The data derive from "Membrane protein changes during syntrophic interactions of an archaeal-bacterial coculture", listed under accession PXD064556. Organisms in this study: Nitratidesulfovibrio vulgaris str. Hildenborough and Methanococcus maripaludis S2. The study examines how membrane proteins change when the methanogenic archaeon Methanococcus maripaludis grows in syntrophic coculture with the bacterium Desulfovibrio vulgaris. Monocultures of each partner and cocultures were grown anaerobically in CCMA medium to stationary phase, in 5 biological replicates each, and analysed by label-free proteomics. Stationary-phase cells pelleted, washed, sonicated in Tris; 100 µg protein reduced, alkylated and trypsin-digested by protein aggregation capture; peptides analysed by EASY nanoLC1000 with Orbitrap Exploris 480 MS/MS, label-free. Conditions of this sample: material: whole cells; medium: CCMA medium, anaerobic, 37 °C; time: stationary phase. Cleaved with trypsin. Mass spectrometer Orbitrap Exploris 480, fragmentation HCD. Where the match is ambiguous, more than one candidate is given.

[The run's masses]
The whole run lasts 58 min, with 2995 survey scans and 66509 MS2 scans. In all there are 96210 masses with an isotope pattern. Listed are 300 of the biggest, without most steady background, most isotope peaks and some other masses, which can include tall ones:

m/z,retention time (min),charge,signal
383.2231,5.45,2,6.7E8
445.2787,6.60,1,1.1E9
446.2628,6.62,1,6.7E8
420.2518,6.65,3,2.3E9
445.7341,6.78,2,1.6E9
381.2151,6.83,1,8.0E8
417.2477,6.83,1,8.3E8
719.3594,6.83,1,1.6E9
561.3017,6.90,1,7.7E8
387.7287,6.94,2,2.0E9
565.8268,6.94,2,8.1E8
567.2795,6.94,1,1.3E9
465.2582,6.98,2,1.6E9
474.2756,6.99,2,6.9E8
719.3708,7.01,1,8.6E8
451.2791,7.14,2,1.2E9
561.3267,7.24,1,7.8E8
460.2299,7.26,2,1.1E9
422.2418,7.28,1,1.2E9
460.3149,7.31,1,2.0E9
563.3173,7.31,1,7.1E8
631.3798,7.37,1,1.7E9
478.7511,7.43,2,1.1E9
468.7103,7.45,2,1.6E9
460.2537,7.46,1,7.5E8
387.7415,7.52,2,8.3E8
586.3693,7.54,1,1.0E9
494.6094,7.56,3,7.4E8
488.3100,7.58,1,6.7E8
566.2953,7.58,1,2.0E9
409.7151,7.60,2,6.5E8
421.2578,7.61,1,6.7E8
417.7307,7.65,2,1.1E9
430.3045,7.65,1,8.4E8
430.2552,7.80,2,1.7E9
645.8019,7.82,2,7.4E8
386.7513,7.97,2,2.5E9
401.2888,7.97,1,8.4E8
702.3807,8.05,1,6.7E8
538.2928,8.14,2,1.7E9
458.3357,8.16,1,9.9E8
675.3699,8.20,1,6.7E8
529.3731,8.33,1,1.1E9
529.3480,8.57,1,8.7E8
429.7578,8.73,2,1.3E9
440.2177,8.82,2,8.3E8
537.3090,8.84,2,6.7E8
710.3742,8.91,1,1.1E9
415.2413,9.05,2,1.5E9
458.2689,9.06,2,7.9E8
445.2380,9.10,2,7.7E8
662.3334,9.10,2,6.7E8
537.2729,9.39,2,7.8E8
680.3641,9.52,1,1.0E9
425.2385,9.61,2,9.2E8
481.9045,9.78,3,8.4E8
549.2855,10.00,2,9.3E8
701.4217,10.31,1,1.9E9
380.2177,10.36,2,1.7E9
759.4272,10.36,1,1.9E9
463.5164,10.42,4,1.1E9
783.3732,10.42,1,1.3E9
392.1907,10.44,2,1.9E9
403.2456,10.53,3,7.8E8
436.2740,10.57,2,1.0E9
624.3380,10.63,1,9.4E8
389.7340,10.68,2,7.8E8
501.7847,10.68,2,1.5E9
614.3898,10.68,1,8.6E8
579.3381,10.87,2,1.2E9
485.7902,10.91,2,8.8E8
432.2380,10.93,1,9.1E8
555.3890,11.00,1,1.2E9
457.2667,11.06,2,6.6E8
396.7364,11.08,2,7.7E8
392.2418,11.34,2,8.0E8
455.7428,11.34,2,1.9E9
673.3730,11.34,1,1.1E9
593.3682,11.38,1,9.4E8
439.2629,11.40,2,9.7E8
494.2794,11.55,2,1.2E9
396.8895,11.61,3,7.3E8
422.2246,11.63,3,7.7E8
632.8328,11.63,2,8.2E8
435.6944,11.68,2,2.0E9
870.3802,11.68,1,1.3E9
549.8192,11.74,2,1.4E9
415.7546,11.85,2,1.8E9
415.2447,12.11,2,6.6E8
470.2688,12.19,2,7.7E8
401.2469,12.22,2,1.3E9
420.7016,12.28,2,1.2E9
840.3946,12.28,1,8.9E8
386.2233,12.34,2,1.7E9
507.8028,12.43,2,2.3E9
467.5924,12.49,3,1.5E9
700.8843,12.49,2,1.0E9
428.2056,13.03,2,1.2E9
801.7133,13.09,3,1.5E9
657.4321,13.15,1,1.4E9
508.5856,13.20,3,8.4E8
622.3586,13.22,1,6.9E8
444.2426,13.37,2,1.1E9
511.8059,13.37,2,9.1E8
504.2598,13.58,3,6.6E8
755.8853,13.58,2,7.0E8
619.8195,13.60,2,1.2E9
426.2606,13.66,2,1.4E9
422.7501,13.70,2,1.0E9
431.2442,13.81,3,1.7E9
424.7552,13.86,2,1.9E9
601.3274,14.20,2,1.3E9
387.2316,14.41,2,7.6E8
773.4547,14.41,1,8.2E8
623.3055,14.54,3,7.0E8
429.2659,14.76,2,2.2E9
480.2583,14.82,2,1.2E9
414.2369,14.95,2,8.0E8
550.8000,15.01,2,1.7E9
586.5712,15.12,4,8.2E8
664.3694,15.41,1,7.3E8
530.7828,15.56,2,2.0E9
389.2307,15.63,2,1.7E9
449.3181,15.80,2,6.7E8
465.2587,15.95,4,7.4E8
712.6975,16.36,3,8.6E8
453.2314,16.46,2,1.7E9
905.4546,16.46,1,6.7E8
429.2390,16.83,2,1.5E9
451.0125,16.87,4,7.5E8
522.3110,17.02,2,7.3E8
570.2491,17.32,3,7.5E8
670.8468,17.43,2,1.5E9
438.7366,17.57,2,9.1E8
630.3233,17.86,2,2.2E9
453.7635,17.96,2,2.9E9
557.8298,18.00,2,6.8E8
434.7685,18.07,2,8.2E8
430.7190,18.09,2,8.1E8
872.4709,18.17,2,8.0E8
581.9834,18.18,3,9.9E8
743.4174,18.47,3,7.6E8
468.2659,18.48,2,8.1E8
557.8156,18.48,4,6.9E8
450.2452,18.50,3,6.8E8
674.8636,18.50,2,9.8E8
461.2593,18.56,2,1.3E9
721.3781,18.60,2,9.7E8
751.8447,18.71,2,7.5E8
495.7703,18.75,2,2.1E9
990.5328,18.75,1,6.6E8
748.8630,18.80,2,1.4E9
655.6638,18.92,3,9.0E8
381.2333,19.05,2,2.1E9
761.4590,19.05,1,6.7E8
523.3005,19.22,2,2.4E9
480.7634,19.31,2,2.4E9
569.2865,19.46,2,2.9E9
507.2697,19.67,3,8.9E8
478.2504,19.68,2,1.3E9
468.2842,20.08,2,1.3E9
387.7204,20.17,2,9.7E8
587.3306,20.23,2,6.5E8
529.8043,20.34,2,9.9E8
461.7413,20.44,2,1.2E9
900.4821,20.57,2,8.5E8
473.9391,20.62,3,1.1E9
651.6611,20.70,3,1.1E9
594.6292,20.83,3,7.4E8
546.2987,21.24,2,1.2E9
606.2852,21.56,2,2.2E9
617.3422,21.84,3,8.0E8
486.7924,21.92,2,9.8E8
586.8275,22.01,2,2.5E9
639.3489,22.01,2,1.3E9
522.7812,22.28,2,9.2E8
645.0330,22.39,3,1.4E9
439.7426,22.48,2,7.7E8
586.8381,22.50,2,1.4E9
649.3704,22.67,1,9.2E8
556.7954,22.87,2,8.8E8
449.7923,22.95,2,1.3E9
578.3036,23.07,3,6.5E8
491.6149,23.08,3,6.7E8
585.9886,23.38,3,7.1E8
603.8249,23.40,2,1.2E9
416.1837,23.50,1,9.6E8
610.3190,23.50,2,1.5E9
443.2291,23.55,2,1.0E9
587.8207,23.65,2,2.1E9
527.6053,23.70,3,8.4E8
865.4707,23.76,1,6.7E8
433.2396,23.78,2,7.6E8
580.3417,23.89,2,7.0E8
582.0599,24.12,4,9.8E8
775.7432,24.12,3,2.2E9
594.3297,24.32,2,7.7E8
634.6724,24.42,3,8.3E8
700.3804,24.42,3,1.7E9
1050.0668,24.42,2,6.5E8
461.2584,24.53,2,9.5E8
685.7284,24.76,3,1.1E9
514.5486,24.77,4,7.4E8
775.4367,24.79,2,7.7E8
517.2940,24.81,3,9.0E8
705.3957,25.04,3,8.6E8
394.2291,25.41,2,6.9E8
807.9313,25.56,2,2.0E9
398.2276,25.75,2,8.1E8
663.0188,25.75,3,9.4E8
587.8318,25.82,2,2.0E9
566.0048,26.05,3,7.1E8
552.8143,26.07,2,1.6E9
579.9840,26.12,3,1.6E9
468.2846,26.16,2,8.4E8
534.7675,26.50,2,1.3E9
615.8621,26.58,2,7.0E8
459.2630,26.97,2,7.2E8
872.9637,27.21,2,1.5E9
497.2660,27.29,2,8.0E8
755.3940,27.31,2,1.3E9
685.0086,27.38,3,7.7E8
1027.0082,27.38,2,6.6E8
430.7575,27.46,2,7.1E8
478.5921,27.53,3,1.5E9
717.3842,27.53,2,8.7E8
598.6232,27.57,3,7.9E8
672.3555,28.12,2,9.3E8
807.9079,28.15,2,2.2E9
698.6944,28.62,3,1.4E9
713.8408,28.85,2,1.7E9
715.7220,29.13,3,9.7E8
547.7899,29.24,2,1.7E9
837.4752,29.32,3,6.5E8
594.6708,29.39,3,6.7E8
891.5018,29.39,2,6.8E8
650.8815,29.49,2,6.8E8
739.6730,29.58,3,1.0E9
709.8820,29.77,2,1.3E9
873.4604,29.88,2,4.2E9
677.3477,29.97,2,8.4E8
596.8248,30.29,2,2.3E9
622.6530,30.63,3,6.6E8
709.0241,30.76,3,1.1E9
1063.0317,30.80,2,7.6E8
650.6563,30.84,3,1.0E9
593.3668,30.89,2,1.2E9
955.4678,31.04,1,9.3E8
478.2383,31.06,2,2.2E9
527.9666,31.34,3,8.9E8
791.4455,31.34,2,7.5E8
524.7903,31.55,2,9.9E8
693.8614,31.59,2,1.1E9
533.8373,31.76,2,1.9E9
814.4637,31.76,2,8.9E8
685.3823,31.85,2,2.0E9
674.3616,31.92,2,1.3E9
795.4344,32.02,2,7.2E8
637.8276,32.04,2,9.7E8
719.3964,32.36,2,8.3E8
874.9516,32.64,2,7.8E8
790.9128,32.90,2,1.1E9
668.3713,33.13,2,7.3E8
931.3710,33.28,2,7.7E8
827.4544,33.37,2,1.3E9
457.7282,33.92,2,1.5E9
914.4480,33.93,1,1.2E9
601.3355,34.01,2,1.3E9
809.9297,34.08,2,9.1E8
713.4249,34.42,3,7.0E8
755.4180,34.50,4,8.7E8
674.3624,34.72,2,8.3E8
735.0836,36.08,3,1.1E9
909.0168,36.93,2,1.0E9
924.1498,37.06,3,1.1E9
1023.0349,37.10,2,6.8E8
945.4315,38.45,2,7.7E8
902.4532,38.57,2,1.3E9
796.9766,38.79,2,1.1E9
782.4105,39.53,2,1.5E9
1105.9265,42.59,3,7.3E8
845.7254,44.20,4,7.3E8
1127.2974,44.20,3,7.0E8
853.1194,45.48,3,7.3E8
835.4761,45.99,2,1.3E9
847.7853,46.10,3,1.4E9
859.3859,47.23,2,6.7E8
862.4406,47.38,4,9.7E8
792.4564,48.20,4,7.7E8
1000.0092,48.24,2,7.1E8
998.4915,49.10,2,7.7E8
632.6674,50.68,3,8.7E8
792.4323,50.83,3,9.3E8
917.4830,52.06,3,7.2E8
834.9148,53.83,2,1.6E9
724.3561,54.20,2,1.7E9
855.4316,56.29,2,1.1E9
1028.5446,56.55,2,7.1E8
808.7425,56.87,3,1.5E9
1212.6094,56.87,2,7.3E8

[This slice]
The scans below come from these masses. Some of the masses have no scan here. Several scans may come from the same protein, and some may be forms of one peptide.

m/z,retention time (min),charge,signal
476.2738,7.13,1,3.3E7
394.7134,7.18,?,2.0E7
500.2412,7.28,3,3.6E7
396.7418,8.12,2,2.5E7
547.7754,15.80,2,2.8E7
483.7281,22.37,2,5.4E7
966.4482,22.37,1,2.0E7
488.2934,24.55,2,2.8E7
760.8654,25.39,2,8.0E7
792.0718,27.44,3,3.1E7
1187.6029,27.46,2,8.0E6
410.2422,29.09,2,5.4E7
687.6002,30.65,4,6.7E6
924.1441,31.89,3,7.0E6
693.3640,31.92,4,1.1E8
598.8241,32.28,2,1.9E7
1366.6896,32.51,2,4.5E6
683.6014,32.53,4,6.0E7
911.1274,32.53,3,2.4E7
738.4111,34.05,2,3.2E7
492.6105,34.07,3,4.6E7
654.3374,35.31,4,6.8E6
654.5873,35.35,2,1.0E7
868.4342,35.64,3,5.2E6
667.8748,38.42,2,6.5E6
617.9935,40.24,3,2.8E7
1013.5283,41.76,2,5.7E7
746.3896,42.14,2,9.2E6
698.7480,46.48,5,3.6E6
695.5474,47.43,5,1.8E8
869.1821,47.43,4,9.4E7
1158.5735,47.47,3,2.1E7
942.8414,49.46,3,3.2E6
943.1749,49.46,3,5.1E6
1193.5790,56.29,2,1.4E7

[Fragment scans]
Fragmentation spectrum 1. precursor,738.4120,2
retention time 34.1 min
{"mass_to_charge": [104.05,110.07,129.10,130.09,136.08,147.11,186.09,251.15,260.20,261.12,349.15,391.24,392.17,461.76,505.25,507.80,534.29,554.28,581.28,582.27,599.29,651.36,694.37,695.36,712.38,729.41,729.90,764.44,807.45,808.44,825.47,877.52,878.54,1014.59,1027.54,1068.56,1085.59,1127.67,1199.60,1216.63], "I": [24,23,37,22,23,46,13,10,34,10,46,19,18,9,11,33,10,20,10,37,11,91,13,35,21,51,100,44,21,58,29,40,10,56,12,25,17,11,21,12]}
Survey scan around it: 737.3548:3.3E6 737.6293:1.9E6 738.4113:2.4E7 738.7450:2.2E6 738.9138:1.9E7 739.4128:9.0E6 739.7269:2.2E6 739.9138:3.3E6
Call: QGYIHLLPYMLK, 0.99
Peaks accounted for: y1 147.11 | y2 260.20 | y3 391.24 | y5 651.36 | y6 764.44 | y7 877.52 | y8 1014.59 | y8²⁺ 507.80 | y9 1127.67 | b2 186.09 | b3 349.15 | b5 599.29 | b6 712.38 | b7 825.47 | b8²⁺ 461.76 | b9 1085.59 | b10 1216.63 | y1-H2O 129.10 | y1-NH3 130.09 | b5-H2O 581.28 | b5-NH3 582.27 | b6-H2O 694.37 | b6-NH3 695.36 | b7-H2O 807.45 | b7-NH3 808.44 | b9-NH3 1068.56 | b9-H2O²⁺ 534.29 | b10-NH3 1199.60 | p-H2O²⁺ 729.41 | p-NH3²⁺ 729.90 | IH internal 251.15 | PY internal 261.12 | PYM internal 392.17 | LPYM internal 505.25 | immonium M 104.05 | immonium H 110.07 | immonium Y 136.08

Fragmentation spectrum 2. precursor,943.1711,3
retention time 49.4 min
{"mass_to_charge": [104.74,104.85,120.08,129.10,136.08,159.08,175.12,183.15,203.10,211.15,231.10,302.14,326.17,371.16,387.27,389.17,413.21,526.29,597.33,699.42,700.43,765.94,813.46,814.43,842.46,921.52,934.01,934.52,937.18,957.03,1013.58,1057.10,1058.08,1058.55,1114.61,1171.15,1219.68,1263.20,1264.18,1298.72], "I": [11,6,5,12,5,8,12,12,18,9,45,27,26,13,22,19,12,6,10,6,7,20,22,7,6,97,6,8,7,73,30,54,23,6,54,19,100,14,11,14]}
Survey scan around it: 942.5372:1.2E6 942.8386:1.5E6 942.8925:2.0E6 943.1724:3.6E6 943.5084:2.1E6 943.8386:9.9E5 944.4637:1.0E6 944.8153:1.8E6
Call: TEASPLDSLAPVDLALEERGFIDIVR at M+1, 0.90
Peaks accounted for: y1 175.12 | y3 387.27 | y13²⁺ 765.94 | y16²⁺ 921.52 | y17²⁺ 957.03 | y18²⁺ 1013.58 | y19²⁺ 1057.10 | y20²⁺ 1114.61 | y21²⁺ 1171.15 | y22²⁺ 1219.68 | y23²⁺ 1263.20 | y23³⁺ 842.46 | y24²⁺ 1298.72 | b2 231.10 | b3 302.14 | b4 389.17 | b4-H2O 371.16 | a2 203.10 | p-NH3³⁺ 937.18 | AS internal 159.08 | PL-CO internal 183.15 | PL internal 211.15 | PLD internal 326.17 | SPLD internal 413.21 | PLDSL internal 526.29 | PLDSLA internal 597.33 | immonium F 120.08

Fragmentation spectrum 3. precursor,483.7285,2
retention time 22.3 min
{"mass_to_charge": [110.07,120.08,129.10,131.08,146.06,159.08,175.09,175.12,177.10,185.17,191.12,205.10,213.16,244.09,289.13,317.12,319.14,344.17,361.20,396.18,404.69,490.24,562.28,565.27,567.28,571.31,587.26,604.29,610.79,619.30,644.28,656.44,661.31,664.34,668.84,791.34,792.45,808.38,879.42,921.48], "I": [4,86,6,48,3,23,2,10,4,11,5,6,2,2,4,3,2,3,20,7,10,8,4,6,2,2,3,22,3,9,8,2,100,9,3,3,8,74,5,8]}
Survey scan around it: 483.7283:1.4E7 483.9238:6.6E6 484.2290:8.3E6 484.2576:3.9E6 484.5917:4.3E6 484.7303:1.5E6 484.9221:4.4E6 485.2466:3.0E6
Call: SAFGNEWR, 0.99
Peaks accounted for: y1 175.12 | y2 361.20 | y3 490.24 | y4 604.29 | y5 661.31 | y6 808.38 | y6²⁺ 404.69 | y7 879.42 | b2 159.08 | y2-NH3 344.17 | y4-NH3 587.26 | y5-NH3 644.28 | y6-NH3²⁺ 396.18 | a2 131.08 | FG-CO internal 177.10 | FG internal 205.10 | NE internal 244.09 | FGN internal 319.14 | immonium F 120.08

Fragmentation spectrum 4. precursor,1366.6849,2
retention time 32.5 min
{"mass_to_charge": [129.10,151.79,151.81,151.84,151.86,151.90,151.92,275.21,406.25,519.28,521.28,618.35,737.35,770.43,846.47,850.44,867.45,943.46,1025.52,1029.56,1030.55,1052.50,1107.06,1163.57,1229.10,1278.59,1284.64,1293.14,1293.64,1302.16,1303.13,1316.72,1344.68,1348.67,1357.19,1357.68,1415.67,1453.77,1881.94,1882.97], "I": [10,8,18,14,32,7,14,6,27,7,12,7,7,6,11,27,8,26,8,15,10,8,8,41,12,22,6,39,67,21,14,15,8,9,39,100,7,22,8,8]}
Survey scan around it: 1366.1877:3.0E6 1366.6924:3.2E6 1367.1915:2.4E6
Call: YLLEVLDNVTRHPESDLSEDMKK at M+1, 0.99
Peaks accounted for: y2 275.21 | y3 406.25 | y4 521.28 | y6 737.35 | y7 850.44 | y9 1052.50 | y11 1278.59 | y12 1415.67 | y16²⁺ 943.46 | y19²⁺ 1107.06 | b4 519.28 | b5 618.35 | b7 846.47 | b11 1316.72 | b12 1453.77 | b16 1881.94 | b20²⁺ 1163.57 | b21²⁺ 1229.10 | b22²⁺ 1293.14 | y1-H2O 129.10 | p-H2O²⁺ 1357.19 | p-NH3²⁺ 1357.68 | b22²⁺+i 1293.64

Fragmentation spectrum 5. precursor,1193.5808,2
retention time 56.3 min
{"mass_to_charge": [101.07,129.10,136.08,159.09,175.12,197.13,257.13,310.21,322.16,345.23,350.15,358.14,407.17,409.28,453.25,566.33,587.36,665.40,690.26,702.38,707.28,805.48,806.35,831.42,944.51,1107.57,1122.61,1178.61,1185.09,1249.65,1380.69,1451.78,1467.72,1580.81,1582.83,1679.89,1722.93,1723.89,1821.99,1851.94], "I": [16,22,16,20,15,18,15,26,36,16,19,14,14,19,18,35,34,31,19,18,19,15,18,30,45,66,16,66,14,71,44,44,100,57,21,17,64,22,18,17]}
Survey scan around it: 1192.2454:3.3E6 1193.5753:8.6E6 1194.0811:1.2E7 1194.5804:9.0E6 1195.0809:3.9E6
Call: WYGQGDVLSMAAYLEDELGLR, 0.99
Peaks accounted for: y1 175.12 | y3 345.23 | y5 587.36 | y6 702.38 | y7 831.42 | y8 944.51 | y9 1107.57 | y10 1178.61 | y11 1249.65 | y12 1380.69 | y13 1467.72 | y14 1580.81 | y15 1679.89 | y17 1851.94 | b2 350.15 | b3 407.17 | b6 707.28 | b7 806.35 | b6-NH3 690.26 | a2 322.16 | p-NH3²⁺ 1185.09 | GQGD internal 358.14 | immonium Q 101.07 | immonium Y 136.08 | immonium W 159.09

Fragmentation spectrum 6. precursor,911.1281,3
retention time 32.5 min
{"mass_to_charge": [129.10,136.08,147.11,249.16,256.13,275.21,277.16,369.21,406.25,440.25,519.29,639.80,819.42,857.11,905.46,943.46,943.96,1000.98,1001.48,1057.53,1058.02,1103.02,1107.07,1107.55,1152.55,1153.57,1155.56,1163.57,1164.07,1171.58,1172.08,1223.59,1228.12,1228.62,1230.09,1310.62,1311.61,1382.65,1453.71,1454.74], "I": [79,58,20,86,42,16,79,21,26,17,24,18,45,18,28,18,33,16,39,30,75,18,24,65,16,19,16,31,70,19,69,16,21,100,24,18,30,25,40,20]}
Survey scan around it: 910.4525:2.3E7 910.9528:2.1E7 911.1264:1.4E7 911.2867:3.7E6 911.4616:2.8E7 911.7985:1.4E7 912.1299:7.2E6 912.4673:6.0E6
Call: YLLEVLDNVTRHPESDLSEDMKK, 0.90
Peaks accounted for: y1 147.11 | y2 275.21 | y3 406.25 | y11²⁺ 639.80 | y16²⁺ 943.46 | y17²⁺ 1000.98 | y18²⁺ 1057.53 | y19²⁺ 1107.07 | y20²⁺ 1171.58 | y21²⁺ 1228.12 | b2 277.16 | b4 519.29 | b20²⁺ 1163.57 | y1-H2O 129.10 | a2 249.16 | p-NH3³⁺ 905.46 | immonium Y 136.08 | y16²⁺+i 943.96 | b20²⁺+i 1164.07

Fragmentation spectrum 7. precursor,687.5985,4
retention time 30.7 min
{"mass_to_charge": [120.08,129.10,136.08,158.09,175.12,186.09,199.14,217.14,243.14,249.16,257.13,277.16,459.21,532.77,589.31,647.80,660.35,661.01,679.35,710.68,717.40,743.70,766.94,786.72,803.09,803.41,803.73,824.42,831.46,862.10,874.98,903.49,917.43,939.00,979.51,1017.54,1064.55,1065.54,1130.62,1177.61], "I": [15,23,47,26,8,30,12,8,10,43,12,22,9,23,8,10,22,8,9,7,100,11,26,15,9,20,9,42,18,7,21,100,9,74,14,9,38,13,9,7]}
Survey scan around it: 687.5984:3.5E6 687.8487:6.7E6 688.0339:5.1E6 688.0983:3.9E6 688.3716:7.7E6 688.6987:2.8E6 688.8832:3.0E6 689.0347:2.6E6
Call: YLLEVLDNVTRHPESDLSEDM(+15.99)KK, 0.90
Peaks accounted for: y11²⁺ 647.80 | y18³⁺ 710.68 | y19³⁺ 743.70 | y20³⁺ 786.72 | y21³⁺ 824.42 | y22³⁺ 862.10 | b2 277.16 | y1-H2O 129.10 | a2 249.16 | immonium Y 136.08

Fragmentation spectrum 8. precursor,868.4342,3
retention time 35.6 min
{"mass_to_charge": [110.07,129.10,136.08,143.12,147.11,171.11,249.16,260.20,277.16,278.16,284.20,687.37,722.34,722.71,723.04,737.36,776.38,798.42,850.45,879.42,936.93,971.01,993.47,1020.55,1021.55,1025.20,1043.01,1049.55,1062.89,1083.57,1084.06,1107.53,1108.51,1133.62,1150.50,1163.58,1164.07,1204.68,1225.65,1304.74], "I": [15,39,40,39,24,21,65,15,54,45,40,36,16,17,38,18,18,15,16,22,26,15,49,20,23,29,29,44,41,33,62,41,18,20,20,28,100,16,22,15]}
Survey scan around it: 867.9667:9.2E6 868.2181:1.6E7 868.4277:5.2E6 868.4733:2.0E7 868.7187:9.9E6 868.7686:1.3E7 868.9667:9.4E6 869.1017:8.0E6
Against scan 6, this peptide measures about 128.08 Da lighter. The peaks in common include scan 6's b2, b20²⁺ and y1. Moved by the same mass, divided by the ion's charge: scan 6's y16²⁺ to 879.42 (y15²⁺ here), y17²⁺ to 936.93 (y16²⁺ here), y18²⁺ to 993.47 (y17²⁺ here), y19²⁺ to 1043.01 (y18²⁺ here), y20²⁺ to 1107.53 (y19²⁺ here).
Call: YLLEVLDNVTRHPESDLSEDMK, 0.90
Peaks accounted for: y1 147.11 | y2 278.16 | y6 722.34 | y10 1150.50 | y15²⁺ 879.42 | y16²⁺ 936.93 | y17²⁺ 993.47 | y18²⁺ 1043.01 | y19²⁺ 1107.53 | y20²⁺ 1164.07 | y20³⁺ 776.38 | b2 277.16 | b20²⁺ 1163.58 | y1-H2O 129.10 | a2 249.16 | immonium H 110.07 | immonium Y 136.08
Likely interfering peptide: GLILSNDGHILAVPELEAEKTDLELSHEAAVGK, charge 4, m/z 867.97; its peaks: b2 171.11 | b3 284.20 | y8 798.42 | b10 1020.55 | b12 1204.68

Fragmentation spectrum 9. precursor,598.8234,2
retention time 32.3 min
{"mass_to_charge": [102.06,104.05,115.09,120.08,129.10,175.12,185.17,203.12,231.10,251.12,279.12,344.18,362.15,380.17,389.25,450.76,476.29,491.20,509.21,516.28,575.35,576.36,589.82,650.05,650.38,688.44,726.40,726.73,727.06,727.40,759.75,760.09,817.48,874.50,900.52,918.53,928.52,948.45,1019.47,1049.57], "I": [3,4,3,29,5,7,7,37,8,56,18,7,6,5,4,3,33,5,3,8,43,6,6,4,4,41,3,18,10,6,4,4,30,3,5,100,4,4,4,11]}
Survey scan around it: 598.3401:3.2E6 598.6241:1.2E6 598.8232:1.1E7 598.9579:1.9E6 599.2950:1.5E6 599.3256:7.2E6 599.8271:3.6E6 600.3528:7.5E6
Call: FMTELVSTLR, 0.99
Peaks accounted for: y1 175.12 | y3 389.25 | y4 476.29 | y5 575.35 | y6 688.44 | y7 817.48 | y8 918.53 | y9 1049.57 | b2 279.12 | b3 380.17 | b4 509.21 | y8-H2O 900.52 | y8-H2O²⁺ 450.76 | y9-H2O²⁺ 516.28 | b3-H2O 362.15 | b4-H2O 491.20 | a2 251.12 | p-H2O²⁺ 589.82 | TE internal 231.10 | TEL internal 344.18 | immonium M 104.05 | immonium F 120.08

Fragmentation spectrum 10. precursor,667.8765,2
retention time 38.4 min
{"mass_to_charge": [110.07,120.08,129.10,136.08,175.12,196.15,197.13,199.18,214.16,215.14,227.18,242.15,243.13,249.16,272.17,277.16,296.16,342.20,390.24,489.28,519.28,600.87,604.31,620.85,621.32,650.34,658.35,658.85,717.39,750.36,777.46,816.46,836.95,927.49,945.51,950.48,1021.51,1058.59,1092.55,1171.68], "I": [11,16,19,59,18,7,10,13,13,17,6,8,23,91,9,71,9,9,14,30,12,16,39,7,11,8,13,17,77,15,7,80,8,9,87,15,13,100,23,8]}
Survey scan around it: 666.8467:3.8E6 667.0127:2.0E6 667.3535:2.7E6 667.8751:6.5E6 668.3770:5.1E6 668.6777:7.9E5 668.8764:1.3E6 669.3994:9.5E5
Call: YLLEVLDNVTR, 0.99
Peaks accounted for: y1 175.12 | y4 489.28 | y5 604.31 | y6 717.39 | y7 816.46 | y8 945.51 | y9 1058.59 | y10 1171.68 | b2 277.16 | b3 390.24 | b4 519.28 | y8-H2O 927.49 | a2 249.16 | LL-CO internal 199.18 | LE-CO internal 215.14 | LL internal 227.18 | LE internal 243.13 | LEV internal 342.20 | immonium Y 136.08

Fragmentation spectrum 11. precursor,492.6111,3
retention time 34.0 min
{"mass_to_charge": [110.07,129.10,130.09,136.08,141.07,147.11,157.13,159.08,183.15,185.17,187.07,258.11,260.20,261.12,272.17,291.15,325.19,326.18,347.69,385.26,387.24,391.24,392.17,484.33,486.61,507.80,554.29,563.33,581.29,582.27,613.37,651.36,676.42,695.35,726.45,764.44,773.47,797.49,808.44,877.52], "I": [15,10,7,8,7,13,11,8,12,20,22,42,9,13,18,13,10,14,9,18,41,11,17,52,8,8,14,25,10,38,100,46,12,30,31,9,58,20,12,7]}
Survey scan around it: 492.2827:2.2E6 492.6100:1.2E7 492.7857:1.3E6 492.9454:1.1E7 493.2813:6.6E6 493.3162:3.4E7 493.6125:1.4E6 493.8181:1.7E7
The same neutral mass as scan 1, at another charge and at about the same time. The peaks in common include scan 1's y1, y2, y3, y5, y6, y7 and y8²⁺.
Call: QGYIHLLPYMLK, 0.99
Peaks accounted for: y1 147.11 | y2 260.20 | y3 391.24 | y5 651.36 | y5²⁺ 326.18 | y6 764.44 | y7 877.52 | y8²⁺ 507.80 | y1-H2O 129.10 | y1-NH3 130.09 | b5-H2O 581.29 | b5-NH3 582.27 | b5-H2O²⁺ 291.15 | b6-NH3 695.35 | b6-H2O²⁺ 347.69 | b7-NH3 808.44 | p-H2O³⁺ 486.61 | PYM internal 392.17 | immonium H 110.07 | immonium Y 136.08

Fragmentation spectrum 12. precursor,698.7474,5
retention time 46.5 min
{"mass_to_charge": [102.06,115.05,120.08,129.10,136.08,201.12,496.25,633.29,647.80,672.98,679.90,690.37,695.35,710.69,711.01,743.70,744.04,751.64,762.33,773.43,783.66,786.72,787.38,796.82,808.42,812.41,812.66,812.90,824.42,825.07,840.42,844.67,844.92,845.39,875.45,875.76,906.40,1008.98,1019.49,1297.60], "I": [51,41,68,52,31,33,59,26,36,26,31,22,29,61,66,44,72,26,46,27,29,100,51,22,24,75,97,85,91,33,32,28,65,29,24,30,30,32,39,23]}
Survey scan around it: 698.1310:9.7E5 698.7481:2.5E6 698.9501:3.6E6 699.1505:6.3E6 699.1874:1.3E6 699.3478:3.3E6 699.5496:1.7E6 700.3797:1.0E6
Compared with scan 7, this peptide measures about 742.34 Da heavier. The peaks in common include that scan's y11²⁺, y18³⁺, y19³⁺, y20³⁺ and y21³⁺. Shifted by that mass: that scan's b2 to 1019.49 (b9 here).
Call: GGEDEVRYLLEVLDNVTRHPESDLSEDM(+15.99)KK, 0.90
Peaks accounted for: y11²⁺ 647.80 | y17²⁺ 1008.98 | y17³⁺ 672.98 | y18³⁺ 710.69 | y19³⁺ 743.70 | y20³⁺ 786.72 | y21³⁺ 824.42 | b2 115.05 | b8 906.40 | b9 1019.49 | y1-H2O 129.10 | p-NH3⁵⁺ 695.35 | immonium E 102.06 | immonium Y 136.08 | y19³⁺+i 744.04

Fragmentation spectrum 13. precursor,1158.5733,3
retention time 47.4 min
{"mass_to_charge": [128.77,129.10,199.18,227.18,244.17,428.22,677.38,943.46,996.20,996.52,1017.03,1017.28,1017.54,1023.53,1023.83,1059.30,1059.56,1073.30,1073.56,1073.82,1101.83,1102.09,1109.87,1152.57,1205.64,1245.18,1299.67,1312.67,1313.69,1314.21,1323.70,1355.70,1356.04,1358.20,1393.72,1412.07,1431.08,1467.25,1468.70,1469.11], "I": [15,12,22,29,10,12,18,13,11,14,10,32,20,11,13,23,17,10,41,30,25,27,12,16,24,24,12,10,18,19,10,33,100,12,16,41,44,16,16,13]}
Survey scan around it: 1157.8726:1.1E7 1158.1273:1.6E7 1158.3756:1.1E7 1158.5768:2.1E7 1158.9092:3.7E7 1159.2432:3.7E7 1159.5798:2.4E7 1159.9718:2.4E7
Call: GGEDEVRYLLEVLDNVTRHPESDLSEDMKK, 0.60; or another sequence or form, 0.40
Peaks accounted for: y16²⁺ 943.46 | y1-H2O 129.10 | b26-NH3²⁺ 1468.70 | p-H2O³⁺ 1152.57

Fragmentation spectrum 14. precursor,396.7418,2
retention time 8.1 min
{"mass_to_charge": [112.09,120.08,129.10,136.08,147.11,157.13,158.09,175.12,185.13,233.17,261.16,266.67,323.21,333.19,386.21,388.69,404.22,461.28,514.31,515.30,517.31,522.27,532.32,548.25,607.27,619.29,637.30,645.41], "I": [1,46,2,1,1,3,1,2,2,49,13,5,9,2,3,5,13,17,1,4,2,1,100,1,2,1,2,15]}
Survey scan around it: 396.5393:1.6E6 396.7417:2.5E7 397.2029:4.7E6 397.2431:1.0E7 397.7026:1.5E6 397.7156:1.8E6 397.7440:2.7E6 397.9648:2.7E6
Call: unidentified

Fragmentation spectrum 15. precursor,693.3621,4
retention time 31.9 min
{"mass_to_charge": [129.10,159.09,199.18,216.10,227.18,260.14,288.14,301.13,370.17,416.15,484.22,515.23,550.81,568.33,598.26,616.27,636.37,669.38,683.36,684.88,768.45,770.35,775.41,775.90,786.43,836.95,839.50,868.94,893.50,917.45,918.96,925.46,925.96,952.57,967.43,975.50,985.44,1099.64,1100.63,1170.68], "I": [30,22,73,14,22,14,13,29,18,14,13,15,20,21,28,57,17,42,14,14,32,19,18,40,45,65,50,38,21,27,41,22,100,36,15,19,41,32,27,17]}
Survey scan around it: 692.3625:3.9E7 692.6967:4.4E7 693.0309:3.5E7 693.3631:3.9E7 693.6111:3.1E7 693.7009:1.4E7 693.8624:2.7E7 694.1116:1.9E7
Call: YHDVTPGSQITWNTAFLAVTGAHKR, 0.99
Peaks accounted for: y5 568.33 | y6 669.38 | y7 768.45 | y9 952.57 | y10 1099.64 | y11 1170.68 | y12²⁺ 636.37 | y14²⁺ 786.43 | y15²⁺ 836.95 | y16²⁺ 893.50 | b2 301.13 | b3 416.15 | b4 515.23 | b5 616.27 | b7 770.35 | b9 985.44 | y13-NH3²⁺ 684.88 | b5-H2O 598.26 | b9-H2O 967.43 | b9-H2O²⁺ 484.22 | SQ internal 216.10 | TW-CO internal 260.14 | TW internal 288.14 | PGSQ internal 370.17 | immonium W 159.09

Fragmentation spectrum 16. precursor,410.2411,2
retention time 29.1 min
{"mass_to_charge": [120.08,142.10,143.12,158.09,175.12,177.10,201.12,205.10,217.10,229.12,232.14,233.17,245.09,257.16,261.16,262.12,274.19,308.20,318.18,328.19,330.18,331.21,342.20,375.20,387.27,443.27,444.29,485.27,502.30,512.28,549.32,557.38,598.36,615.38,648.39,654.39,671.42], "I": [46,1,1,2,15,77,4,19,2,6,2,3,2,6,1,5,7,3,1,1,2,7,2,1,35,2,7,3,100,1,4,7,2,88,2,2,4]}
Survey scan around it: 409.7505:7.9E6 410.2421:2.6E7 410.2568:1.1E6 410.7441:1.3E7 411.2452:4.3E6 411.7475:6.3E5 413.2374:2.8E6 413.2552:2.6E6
Call: GFIDIVR, 0.50; or GFLDLVR, 0.50
Mass alone cannot separate the I and L versions.
Peaks accounted for, taking the likeliest candidate: y1 175.12 | y2 274.19 | y3 387.27 | y4 502.30 | y5 615.38 | y5²⁺ 308.20 | b2 205.10 | b3 318.18 | y1-NH3 158.09 | y2-NH3 257.16 | y4-NH3 485.27 | y5-NH3 598.36 | a2 177.10 | ID-CO internal 201.12 | ID internal 229.12 | FI-CO internal 233.17 | FI internal 261.16 | DIV internal 328.19 | IDI internal 342.20 | immonium F 120.08

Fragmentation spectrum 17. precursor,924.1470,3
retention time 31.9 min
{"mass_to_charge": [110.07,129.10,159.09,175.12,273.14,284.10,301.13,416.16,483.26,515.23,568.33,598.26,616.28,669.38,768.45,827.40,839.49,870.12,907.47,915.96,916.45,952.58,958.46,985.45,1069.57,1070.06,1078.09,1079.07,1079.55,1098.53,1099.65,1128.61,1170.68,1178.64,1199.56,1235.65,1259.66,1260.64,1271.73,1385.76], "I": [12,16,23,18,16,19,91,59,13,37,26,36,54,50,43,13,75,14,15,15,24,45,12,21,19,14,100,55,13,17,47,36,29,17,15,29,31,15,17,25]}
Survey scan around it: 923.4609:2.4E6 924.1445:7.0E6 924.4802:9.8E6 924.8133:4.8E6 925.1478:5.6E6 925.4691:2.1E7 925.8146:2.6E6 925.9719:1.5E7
The same neutral mass as scan 15, at another charge and at about the same time. Shared peaks include scan 15's b5, b9, y5, y6, y7, y9, y10 and y11.
Call: YHDVTPGSQITWNTAFLAVTGAHKR, 0.99
Peaks accounted for: y1 175.12 | y5 568.33 | y6 669.38 | y7 768.45 | y8 839.49 | y9 952.58 | y10 1099.65 | y11 1170.68 | y12 1271.73 | y13 1385.76 | y20²⁺ 1078.09 | y21²⁺ 1128.61 | y23²⁺ 1235.65 | b2 301.13 | b3 416.16 | b4 515.23 | b5 616.28 | b9 985.45 | b10 1098.53 | b11 1199.56 | y20-NH3²⁺ 1069.57 | b5-H2O 598.26 | b15-H2O²⁺ 827.40 | a2 273.14 | PGSQI internal 483.26 | immonium H 110.07 | immonium W 159.09

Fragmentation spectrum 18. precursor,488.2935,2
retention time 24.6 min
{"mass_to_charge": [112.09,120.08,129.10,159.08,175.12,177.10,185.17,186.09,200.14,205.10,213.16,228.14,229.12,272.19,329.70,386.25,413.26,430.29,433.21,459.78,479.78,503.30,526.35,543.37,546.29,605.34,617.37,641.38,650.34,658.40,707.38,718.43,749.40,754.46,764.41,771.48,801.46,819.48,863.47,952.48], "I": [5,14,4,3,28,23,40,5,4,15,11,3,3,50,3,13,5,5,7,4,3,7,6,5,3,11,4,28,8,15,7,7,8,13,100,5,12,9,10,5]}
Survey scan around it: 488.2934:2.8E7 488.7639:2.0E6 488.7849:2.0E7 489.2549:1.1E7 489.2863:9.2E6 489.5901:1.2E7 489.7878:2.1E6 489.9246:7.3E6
Call: GFIDIVRR, 0.99
Peaks accounted for: y1 175.12 | y3 430.29 | y4 543.37 | y4²⁺ 272.19 | y5 658.40 | y5²⁺ 329.70 | y6 771.48 | y6²⁺ 386.25 | y7²⁺ 459.78 | b2 205.10 | b4 433.21 | b5 546.29 | b7 801.46 | y3-NH3 413.26 | y4-NH3 526.35 | y5-NH3 641.38 | y6-NH3 754.46 | a2 177.10 | p-NH3²⁺ 479.78 | IV-CO internal 185.17 | IV internal 213.16 | ID internal 229.12 | immonium R-NH3 112.09 | immonium F 120.08

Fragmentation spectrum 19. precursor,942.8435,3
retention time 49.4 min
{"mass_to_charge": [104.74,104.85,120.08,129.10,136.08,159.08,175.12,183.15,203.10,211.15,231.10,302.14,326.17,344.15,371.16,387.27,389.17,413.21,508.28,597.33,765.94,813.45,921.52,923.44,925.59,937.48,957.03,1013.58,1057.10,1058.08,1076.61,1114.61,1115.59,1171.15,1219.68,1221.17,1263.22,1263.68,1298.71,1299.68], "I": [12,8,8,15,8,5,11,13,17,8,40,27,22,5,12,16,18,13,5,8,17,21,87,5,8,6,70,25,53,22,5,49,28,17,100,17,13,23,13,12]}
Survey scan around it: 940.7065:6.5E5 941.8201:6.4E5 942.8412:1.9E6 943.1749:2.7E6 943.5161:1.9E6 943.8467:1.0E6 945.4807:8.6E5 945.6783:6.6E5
Call: TEASPLDSLAPVDLALEERGFIDIVR, 0.90
Peaks accounted for: y1 175.12 | y3 387.27 | y13²⁺ 765.94 | y16²⁺ 921.52 | y17²⁺ 957.03 | y18²⁺ 1013.58 | y19²⁺ 1057.10 | y20²⁺ 1114.61 | y21²⁺ 1171.15 | y22²⁺ 1219.68 | y24²⁺ 1298.71 | b2 231.10 | b3 302.14 | b4 389.17 | b4-H2O 371.16 | a2 203.10 | AS internal 159.08 | PL-CO internal 183.15 | PL internal 211.15 | PLD internal 326.17 | SPLD internal 413.21 | PLDSLA internal 597.33 | immonium F 120.08

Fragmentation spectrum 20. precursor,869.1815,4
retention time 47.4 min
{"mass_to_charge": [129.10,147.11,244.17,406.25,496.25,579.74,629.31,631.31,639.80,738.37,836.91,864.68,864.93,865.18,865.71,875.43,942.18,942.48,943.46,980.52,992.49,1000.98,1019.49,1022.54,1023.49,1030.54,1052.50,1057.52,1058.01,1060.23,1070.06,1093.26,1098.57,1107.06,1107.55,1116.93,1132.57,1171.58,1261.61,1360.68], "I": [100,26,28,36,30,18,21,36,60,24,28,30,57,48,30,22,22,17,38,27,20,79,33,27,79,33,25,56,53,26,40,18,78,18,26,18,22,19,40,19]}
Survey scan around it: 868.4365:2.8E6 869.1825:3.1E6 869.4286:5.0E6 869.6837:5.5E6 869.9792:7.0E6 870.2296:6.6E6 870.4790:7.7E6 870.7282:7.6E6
Compared with scan 12, the neutral mass is about 16.00 Da lighter. Recurring here: that scan's b9. Shifted by that mass, divided by the ion's charge: that scan's y11²⁺ to 639.80, y17²⁺ to 1000.98, y19³⁺ to 738.37.
Call: GGEDEVRYLLEVLDNVTRHPESDLSEDMKK, 0.90
Peaks accounted for: y1 147.11 | y3 406.25 | y9 1052.50 | y11²⁺ 639.80 | y14²⁺ 836.91 | y16²⁺ 943.46 | y16³⁺ 629.31 | y17²⁺ 1000.98 | y18²⁺ 1057.52 | y19²⁺ 1107.06 | y19³⁺ 738.37 | y20²⁺ 1171.58 | b9 1019.49 | b10 1132.57 | b11 1261.61 | b11²⁺ 631.31 | b12 1360.68 | b19²⁺ 1098.57 | b23³⁺ 875.43 | b27³⁺ 1023.49 | y1-H2O 129.10 | p-H2O⁴⁺ 864.68 | p-NH3⁴⁺ 864.93 | p-NH3⁴⁺+i 865.18

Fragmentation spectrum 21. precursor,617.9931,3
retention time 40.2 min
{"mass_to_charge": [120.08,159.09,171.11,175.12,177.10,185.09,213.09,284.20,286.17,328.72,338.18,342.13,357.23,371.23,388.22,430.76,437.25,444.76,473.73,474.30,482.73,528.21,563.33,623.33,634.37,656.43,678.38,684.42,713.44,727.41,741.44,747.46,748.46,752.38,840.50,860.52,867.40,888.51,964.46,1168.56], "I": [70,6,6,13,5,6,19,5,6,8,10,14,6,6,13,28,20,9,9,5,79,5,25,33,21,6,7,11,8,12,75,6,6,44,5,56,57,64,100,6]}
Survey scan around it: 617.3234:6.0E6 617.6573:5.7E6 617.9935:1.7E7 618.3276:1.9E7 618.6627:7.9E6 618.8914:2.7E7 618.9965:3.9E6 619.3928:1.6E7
Call: FGRLPLGFPDEWVYR, 0.99
Peaks accounted for: y1 175.12 | y2 338.18 | y3 437.25 | y4 623.33 | y5 752.38 | y6 867.40 | y7 964.46 | y7²⁺ 482.73 | y9 1168.56 | b5²⁺ 286.17 | b6 684.42 | b7 741.44 | b7²⁺ 371.23 | b8 888.51 | b8²⁺ 444.76 | y7-H2O²⁺ 473.73 | a2 177.10 | a6 656.43 | a7 713.44 | a8 860.52 | LG internal 171.11 | PD-CO internal 185.09 | PD internal 213.09 | PDE internal 342.13 | immonium F 120.08 | immonium W 159.09

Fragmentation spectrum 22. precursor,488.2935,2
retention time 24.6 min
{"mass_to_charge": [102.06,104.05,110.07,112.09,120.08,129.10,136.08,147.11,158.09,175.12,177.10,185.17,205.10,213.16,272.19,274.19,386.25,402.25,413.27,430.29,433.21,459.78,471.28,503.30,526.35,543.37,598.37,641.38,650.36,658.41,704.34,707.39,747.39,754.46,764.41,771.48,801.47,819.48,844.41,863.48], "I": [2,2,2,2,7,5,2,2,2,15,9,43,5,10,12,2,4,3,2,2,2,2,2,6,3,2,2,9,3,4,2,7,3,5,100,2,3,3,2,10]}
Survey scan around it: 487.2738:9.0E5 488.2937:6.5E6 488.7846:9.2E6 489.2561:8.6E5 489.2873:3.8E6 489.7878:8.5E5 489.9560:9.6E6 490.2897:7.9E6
Same precursor as scan 18 and at about the same time. Recurring here: scan 18's y1, y3, y4, y4²⁺, y5, y6, y6²⁺ and y7²⁺.
Call: GFIDIVRR, 0.99
Peaks accounted for: y1 175.12 | y3 430.29 | y4 543.37 | y4²⁺ 272.19 | y5 658.41 | y6 771.48 | y6²⁺ 386.25 | y7²⁺ 459.78 | b2 205.10 | b4 433.21 | b7 801.47 | y1-NH3 158.09 | y3-NH3 413.27 | y4-NH3 526.35 | y5-NH3 641.38 | y6-NH3 754.46 | a2 177.10 | immonium R-NH3 112.09 | immonium F 120.08

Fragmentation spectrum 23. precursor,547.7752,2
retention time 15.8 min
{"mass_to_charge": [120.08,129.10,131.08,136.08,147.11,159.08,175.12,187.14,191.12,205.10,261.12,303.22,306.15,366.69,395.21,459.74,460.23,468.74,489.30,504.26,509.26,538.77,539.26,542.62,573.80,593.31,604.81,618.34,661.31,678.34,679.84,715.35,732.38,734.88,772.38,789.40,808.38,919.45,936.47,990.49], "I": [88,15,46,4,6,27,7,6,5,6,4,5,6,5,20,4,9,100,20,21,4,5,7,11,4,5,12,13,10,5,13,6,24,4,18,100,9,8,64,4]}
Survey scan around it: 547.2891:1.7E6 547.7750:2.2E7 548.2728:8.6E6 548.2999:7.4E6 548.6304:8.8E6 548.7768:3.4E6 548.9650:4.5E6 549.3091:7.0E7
Relative to scan 3, the neutral mass is about 128.09 Da heavier. Shared peaks include scan 3's b2. Shifted by that mass: that scan's y1 to 303.22 (y2 here), y2 to 489.30 (y3 here), y3 to 618.34 (y4 here), y4 to 732.38 (y5 here), y5 to 789.40 (y6 here).
Call: SAFGNEWRK, 0.99
Peaks accounted for: y1 147.11 | y2 303.22 | y3 489.30 | y4 618.34 | y5 732.38 | y5²⁺ 366.69 | y6 789.40 | y6²⁺ 395.21 | y7 936.47 | y7²⁺ 468.74 | y8²⁺ 504.26 | b2 159.08 | b3 306.15 | y1-H2O 129.10 | y5-NH3 715.35 | y6-NH3 772.38 | y7-NH3 919.45 | y7-H2O²⁺ 459.74 | y8-NH3 990.49 | a2 131.08 | p-H2O²⁺ 538.77 | p-NH3²⁺ 539.26 | FG internal 205.10 | immonium F 120.08

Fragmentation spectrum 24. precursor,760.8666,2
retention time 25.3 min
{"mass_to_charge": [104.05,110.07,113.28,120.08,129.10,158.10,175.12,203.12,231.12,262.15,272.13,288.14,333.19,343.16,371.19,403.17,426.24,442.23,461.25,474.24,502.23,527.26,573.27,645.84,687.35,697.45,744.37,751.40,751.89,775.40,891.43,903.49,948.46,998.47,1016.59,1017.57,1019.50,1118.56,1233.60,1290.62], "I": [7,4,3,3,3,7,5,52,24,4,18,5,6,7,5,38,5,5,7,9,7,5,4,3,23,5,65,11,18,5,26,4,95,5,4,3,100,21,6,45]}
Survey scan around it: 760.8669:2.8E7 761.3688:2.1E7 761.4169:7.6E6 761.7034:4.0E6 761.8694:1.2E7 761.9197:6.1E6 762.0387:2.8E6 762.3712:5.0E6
Call: MVGDVAGFGPEQASR, 0.99
Peaks accounted for: y1 175.12 | y2 262.15 | y3 333.19 | y4 461.25 | y6 687.35 | y7 744.37 | y8 891.43 | y9 948.46 | y10 1019.50 | y11 1118.56 | y12 1233.60 | y13 1290.62 | b2 231.12 | b3 288.14 | b4 403.17 | b5 502.23 | b6 573.27 | a2 203.12 | VGD internal 272.13 | VGDV internal 371.19 | immonium M 104.05 | immonium F 120.08

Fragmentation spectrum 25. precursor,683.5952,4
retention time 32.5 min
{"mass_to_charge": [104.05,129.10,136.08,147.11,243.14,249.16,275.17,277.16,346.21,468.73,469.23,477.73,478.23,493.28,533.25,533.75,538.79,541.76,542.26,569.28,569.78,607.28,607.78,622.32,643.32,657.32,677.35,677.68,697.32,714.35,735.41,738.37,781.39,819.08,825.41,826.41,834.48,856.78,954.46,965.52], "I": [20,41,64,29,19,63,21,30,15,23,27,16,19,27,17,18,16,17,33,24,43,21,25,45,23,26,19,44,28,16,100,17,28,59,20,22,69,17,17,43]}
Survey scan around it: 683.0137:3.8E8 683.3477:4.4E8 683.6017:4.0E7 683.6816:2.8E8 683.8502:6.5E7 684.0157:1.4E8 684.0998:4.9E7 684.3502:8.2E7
Against scan 7, this peptide measures about 16.01 Da lighter. The peaks in common include scan 7's b2. Moved by the same mass, divided by the ion's charge: scan 7's y19³⁺ to 738.37, y20³⁺ to 781.39, y21³⁺ to 819.08, y22³⁺ to 856.78.
Call: YLLEVLDNVTRHPESDLSEDMKK, 0.60; or another sequence or form, 0.40
Peaks accounted for: y1 147.11 | y19³⁺ 738.37 | y20³⁺ 781.39 | y21³⁺ 819.08 | y22³⁺ 856.78 | b2 277.16 | y1-H2O 129.10 | a2 249.16 | immonium M 104.05 | immonium Y 136.08
Likely interfering peptide: MFRFDKEQMVIEFAGAK, charge 3, m/z 683.02; its peaks: y3 275.17 | y4 346.21 | y5 493.28 | y6 622.32 | b5 697.32 | y7 735.41 | b6 825.41 | y8 834.48 | b7 954.46 | y9 965.52

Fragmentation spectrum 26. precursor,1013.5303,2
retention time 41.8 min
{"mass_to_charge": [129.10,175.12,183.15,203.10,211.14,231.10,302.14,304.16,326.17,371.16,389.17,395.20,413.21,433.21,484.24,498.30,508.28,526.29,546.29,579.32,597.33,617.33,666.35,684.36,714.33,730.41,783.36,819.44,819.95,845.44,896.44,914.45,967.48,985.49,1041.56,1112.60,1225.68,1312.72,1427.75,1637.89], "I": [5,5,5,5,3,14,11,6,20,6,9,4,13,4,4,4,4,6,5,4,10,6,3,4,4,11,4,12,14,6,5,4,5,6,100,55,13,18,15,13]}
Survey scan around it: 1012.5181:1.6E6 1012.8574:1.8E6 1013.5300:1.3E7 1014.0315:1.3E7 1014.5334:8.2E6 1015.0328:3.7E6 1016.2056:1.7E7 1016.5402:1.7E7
Compared with scan 19, the neutral mass is about 800.46 Da lighter. Recurring here: scan 19's b2, b3, b4 and y1. Moved by the same mass, divided by the ion's charge: scan 19's y22²⁺ to 819.44 (y15²⁺ here).
Call: TEASPLDSLAPVDLALEER, 0.99
Peaks accounted for: y1 175.12 | y2 304.16 | y3 433.21 | y4 546.29 | y5 617.33 | y6 730.41 | y7 845.44 | y9 1041.56 | y10 1112.60 | y11 1225.68 | y12 1312.72 | y13 1427.75 | y15 1637.89 | y15²⁺ 819.44 | b2 231.10 | b3 302.14 | b4 389.17 | b7 714.33 | b9 914.45 | b10 985.49 | b4-H2O 371.16 | b8-H2O 783.36 | b9-H2O 896.44 | b10-H2O 967.48 | a2 203.10 | PL-CO internal 183.15 | PL internal 211.14 | PLD internal 326.17 | SPLD internal 413.21 | PLDSL internal 526.29 | PLDSLA internal 597.33 | y15²⁺+i 819.95

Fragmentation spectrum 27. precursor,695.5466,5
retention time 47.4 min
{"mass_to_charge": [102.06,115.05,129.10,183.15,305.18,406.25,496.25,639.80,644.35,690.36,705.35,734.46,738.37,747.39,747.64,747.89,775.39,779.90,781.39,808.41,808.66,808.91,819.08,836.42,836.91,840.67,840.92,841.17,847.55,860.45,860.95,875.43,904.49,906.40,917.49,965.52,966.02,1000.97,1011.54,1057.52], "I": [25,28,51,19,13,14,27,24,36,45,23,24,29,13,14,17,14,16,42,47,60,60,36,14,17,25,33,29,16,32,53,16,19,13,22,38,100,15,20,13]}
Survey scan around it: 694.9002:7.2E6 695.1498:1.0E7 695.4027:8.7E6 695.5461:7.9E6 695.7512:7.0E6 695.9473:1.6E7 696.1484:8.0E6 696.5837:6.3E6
Same neutral mass as scan 20, at another charge and at about the same time. Shared peaks include that scan's b23³⁺, y3, y11²⁺, y14²⁺, y17²⁺, y18²⁺ and y19³⁺.
Call: GGEDEVRYLLEVLDNVTRHPESDLSEDMKK, 0.90
Peaks accounted for: y3 406.25 | y11²⁺ 639.80 | y14²⁺ 836.91 | y17²⁺ 1000.97 | y18²⁺ 1057.52 | y18³⁺ 705.35 | y19³⁺ 738.37 | y20³⁺ 781.39 | y21³⁺ 819.08 | b2 115.05 | b8 906.40 | b23³⁺ 875.43 | y1-H2O 129.10 | immonium E 102.06

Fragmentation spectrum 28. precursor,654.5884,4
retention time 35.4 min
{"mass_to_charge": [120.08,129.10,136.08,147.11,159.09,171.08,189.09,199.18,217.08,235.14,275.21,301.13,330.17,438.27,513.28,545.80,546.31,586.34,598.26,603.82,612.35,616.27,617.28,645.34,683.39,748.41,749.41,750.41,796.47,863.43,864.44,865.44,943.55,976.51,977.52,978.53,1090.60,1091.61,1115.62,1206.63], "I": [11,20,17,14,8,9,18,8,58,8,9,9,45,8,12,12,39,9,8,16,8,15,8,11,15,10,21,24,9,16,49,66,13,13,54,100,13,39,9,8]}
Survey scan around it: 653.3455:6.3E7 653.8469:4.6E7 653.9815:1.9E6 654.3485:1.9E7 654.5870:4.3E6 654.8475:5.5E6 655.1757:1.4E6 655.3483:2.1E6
Call: YHDVTPGSQITWNTAFLAVTGAHK at M+1, 0.85; or another sequence or form, 0.15
Peaks accounted for: y1 147.11 | y5 513.28 | y6 612.35 | y7 683.39 | y8 796.47 | y9 943.55 | y11 1115.62 | b2 301.13 | b5 616.27 | y1-H2O 129.10 | b5-H2O 598.26 | immonium F 120.08 | immonium Y 136.08 | immonium W 159.09

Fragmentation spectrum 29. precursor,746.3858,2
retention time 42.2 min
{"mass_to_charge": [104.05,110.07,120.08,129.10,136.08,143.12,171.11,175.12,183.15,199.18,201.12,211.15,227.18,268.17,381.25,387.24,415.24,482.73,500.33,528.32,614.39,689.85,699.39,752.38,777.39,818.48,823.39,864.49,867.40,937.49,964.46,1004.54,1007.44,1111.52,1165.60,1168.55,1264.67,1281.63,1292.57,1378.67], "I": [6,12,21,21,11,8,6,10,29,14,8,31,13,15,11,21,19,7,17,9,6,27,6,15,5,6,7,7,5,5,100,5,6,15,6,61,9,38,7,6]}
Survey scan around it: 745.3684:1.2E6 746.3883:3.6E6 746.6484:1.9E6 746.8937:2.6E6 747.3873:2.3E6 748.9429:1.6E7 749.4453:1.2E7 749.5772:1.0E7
Relative to scan 21, the neutral mass is about 360.20 Da lighter. The peaks in common include scan 21's y1, y5, y6, y7, y7²⁺ and y9. Shifted by that mass: that scan's b7 to 381.25 (b4 here), b8 to 528.32 (b5 here).
Call: LPLGFPDEWVYR, 0.99
Peaks accounted for: y1 175.12 | y5 752.38 | y6 867.40 | y7 964.46 | y7²⁺ 482.73 | y8 1111.52 | y9 1168.55 | y10 1281.63 | y11 1378.67 | y11²⁺ 689.85 | b2 211.15 | b4 381.25 | b5 528.32 | a2 183.15 | a5 500.33 | LG-CO internal 143.12 | LG internal 171.11 | PLG internal 268.17 | PLGF internal 415.24 | immonium F 120.08 | immonium Y 136.08

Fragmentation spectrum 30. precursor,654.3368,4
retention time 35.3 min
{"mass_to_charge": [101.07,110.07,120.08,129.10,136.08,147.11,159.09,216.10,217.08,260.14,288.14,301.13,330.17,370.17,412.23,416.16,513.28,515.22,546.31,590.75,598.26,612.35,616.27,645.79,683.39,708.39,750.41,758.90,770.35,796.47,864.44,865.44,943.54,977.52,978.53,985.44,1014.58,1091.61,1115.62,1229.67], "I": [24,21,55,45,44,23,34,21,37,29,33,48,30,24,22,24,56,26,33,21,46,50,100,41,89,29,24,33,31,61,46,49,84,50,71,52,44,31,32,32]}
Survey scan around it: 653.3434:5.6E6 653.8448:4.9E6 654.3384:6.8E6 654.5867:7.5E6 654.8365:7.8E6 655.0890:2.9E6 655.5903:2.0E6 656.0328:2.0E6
Relative to scan 17, this peptide measures about 156.10 Da lighter. The peaks in common include that scan's b2, b3, b4, b5 and b9. Shifted by that mass: scan 17's y5 to 412.23 (y4 here), y6 to 513.28 (y5 here), y7 to 612.35 (y6 here), y8 to 683.39 (y7 here), y9 to 796.47 (y8 here).
Call: YHDVTPGSQITWNTAFLAVTGAHK, 0.99
Peaks accounted for: y1 147.11 | y4 412.23 | y5 513.28 | y6 612.35 | y7 683.39 | y8 796.47 | y9 943.54 | y10 1014.58 | y11 1115.62 | y12 1229.67 | y14²⁺ 758.90 | b2 301.13 | b3 416.16 | b4 515.22 | b5 616.27 | b7 770.35 | b9 985.44 | y1-H2O 129.10 | b5-H2O 598.26 | SQ internal 216.10 | TW-CO internal 260.14 | TW internal 288.14 | PGSQ internal 370.17 | immonium Q 101.07 | immonium H 110.07 | immonium F 120.08 | immonium Y 136.08 | immonium W 159.09

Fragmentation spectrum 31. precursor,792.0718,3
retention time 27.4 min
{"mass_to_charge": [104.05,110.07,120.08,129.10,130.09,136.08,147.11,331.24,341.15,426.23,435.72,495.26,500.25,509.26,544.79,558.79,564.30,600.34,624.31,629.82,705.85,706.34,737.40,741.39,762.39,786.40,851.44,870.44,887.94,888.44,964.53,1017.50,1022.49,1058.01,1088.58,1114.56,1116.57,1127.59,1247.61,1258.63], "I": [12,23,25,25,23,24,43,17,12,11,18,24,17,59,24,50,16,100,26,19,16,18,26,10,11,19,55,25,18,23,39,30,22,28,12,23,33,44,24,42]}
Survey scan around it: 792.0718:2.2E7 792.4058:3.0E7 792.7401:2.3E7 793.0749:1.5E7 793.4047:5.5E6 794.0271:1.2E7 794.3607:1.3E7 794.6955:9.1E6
Call: RKPTEEEFVMYLNHPGDAIK, 0.99
Peaks accounted for: y1 147.11 | y3 331.24 | y6 600.34 | y7 737.40 | y8 851.44 | y8²⁺ 426.23 | y9 964.53 | y10 1127.59 | y10²⁺ 564.30 | y11 1258.63 | y11²⁺ 629.82 | b6 741.39 | b7 870.44 | b7²⁺ 435.72 | b8 1017.50 | b8²⁺ 509.26 | b9 1116.57 | b9²⁺ 558.79 | b10 1247.61 | b10²⁺ 624.31 | b11²⁺ 705.85 | b12²⁺ 762.39 | b14²⁺ 887.94 | b17²⁺ 1022.49 | b18²⁺ 1058.01 | b19²⁺ 1114.56 | y1-H2O 129.10 | y1-NH3 130.09 | b8-H2O²⁺ 500.25 | a9 1088.58 | p-NH3³⁺ 786.40 | PGDA internal 341.15 | immonium M 104.05 | immonium H 110.07 | immonium F 120.08 | immonium Y 136.08 | b11²⁺+i 706.34 | b14²⁺+i 888.44

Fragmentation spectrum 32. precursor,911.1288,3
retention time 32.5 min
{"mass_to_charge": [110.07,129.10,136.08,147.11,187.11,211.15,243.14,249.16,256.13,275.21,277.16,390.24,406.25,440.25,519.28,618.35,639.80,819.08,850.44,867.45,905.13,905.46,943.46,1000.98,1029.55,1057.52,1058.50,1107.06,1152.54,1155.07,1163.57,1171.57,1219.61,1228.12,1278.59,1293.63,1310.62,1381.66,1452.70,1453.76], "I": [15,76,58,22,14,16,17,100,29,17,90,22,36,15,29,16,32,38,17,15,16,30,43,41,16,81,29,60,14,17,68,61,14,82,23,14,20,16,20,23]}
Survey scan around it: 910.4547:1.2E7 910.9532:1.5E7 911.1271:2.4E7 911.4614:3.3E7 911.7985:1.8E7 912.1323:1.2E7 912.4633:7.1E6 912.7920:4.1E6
Same precursor as scan 6 and at about the same time. The peaks in common include scan 6's y3, y11²⁺, y16²⁺, y17²⁺, y18²⁺, y19²⁺, y20²⁺ and y21²⁺.
Call: YLLEVLDNVTRHPESDLSEDMKK, 0.99
Peaks accounted for: y1 147.11 | y2 275.21 | y3 406.25 | y7 850.44 | y11 1278.59 | y11²⁺ 639.80 | y16²⁺ 943.46 | y17²⁺ 1000.98 | y18²⁺ 1057.52 | y19²⁺ 1107.06 | y20²⁺ 1171.57 | y21²⁺ 1228.12 | y21³⁺ 819.08 | b2 277.16 | b3 390.24 | b4 519.28 | b5 618.35 | b20²⁺ 1163.57 | y1-H2O 129.10 | y21-NH3²⁺ 1219.61 | a2 249.16 | p-H2O³⁺ 905.13 | p-NH3³⁺ 905.46 | LE internal 243.14 | immonium H 110.07 | immonium Y 136.08

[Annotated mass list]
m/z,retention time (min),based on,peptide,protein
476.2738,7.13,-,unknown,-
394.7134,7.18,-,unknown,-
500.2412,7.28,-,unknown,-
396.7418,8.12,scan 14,unknown,-
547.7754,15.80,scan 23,SAFGNEWRK,pyruvate carboxylase (A0A0H3A7S6)
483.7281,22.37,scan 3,SAFGNEWR,pyruvate carboxylase (A0A0H3A7S6)
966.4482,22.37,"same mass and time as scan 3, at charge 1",SAFGNEWR,pyruvate carboxylase (A0A0H3A7S6)
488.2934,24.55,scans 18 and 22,GFIDIVRR,pyruvate carboxylase (A0A0H3A7S6)
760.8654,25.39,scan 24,MVGDVAGFGPEQASR,pyruvate carboxylase (A0A0H3A7S6)
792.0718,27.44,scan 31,RKPTEEEFVMYLNHPGDAIK,pyruvate carboxylase (A0A0H3A7S6)
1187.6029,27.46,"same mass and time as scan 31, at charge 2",RKPTEEEFVMYLNHPGDAIK,pyruvate carboxylase (A0A0H3A7S6)
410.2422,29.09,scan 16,GFIDIVR (I or L uncertain),pyruvate carboxylase (A0A0H3A7S6)
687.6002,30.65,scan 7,YLLEVLDNVTRHPESDLSEDM(+15.99)KK,pyruvate carboxylase (A0A0H3A7S6)
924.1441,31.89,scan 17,YHDVTPGSQITWNTAFLAVTGAHKR,pyruvate carboxylase (A0A0H3A7S6)
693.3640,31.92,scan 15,YHDVTPGSQITWNTAFLAVTGAHKR,pyruvate carboxylase (A0A0H3A7S6)
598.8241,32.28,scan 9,FMTELVSTLR,pyruvate carboxylase (A0A0H3A7S6)
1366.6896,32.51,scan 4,YLLEVLDNVTRHPESDLSEDMKK at M+1,pyruvate carboxylase (A0A0H3A7S6)
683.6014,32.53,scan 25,YLLEVLDNVTRHPESDLSEDMKK (uncertain),"pyruvate carboxylase (A0A0H3A7S6), if the peptide is right"
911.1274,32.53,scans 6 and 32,YLLEVLDNVTRHPESDLSEDMKK,pyruvate carboxylase (A0A0H3A7S6)
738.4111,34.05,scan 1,QGYIHLLPYMLK,pyruvate carboxylase (A0A0H3A7S6)
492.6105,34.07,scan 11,QGYIHLLPYMLK,pyruvate carboxylase (A0A0H3A7S6)
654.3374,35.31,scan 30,YHDVTPGSQITWNTAFLAVTGAHK,pyruvate carboxylase (A0A0H3A7S6)
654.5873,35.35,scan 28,YHDVTPGSQITWNTAFLAVTGAHK at M+1,pyruvate carboxylase (A0A0H3A7S6)
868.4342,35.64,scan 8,YLLEVLDNVTRHPESDLSEDMK,pyruvate carboxylase (A0A0H3A7S6)
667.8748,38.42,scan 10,YLLEVLDNVTR,pyruvate carboxylase (A0A0H3A7S6)
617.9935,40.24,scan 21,FGRLPLGFPDEWVYR,pyruvate carboxylase (A0A0H3A7S6)
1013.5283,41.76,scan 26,TEASPLDSLAPVDLALEER,pyruvate carboxylase (A0A0H3A7S6)
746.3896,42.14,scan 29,LPLGFPDEWVYR,pyruvate carboxylase (A0A0H3A7S6)
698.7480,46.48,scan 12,GGEDEVRYLLEVLDNVTRHPESDLSEDM(+15.99)KK,pyruvate carboxylase (A0A0H3A7S6)
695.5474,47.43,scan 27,GGEDEVRYLLEVLDNVTRHPESDLSEDMKK,pyruvate carboxylase (A0A0H3A7S6)
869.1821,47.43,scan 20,GGEDEVRYLLEVLDNVTRHPESDLSEDMKK,pyruvate carboxylase (A0A0H3A7S6)
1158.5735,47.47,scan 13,GGEDEVRYLLEVLDNVTRHPESDLSEDMKK (uncertain),"pyruvate carboxylase (A0A0H3A7S6), if the peptide is right"
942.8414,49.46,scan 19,TEASPLDSLAPVDLALEERGFIDIVR,pyruvate carboxylase (A0A0H3A7S6)
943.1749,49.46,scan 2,TEASPLDSLAPVDLALEERGFIDIVR at M+1,pyruvate carboxylase (A0A0H3A7S6)
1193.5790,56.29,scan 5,WYGQGDVLSMAAYLEDELGLR,pyruvate carboxylase (A0A0H3A7S6)

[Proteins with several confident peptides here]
- Scans 1, 2, 3, 4, 5, 6, 7, 8, 9, 10, 11, 12, 15, 16, 17, 18, 19, 20, 21, 22, 23, 24, 26, 27, 28, 29, 30, 31 and 32: 19 peptides of pyruvate carboxylase (Dvul_1328, A0A0H3A7S6, Nitratidesulfovibrio vulgaris). These scans cover residues 703-717, 734-743, 787-807, 864-875, 886-940, 961-984 and 990-1035 of its 1234 residues. Scans 13 and 25 may belong here too.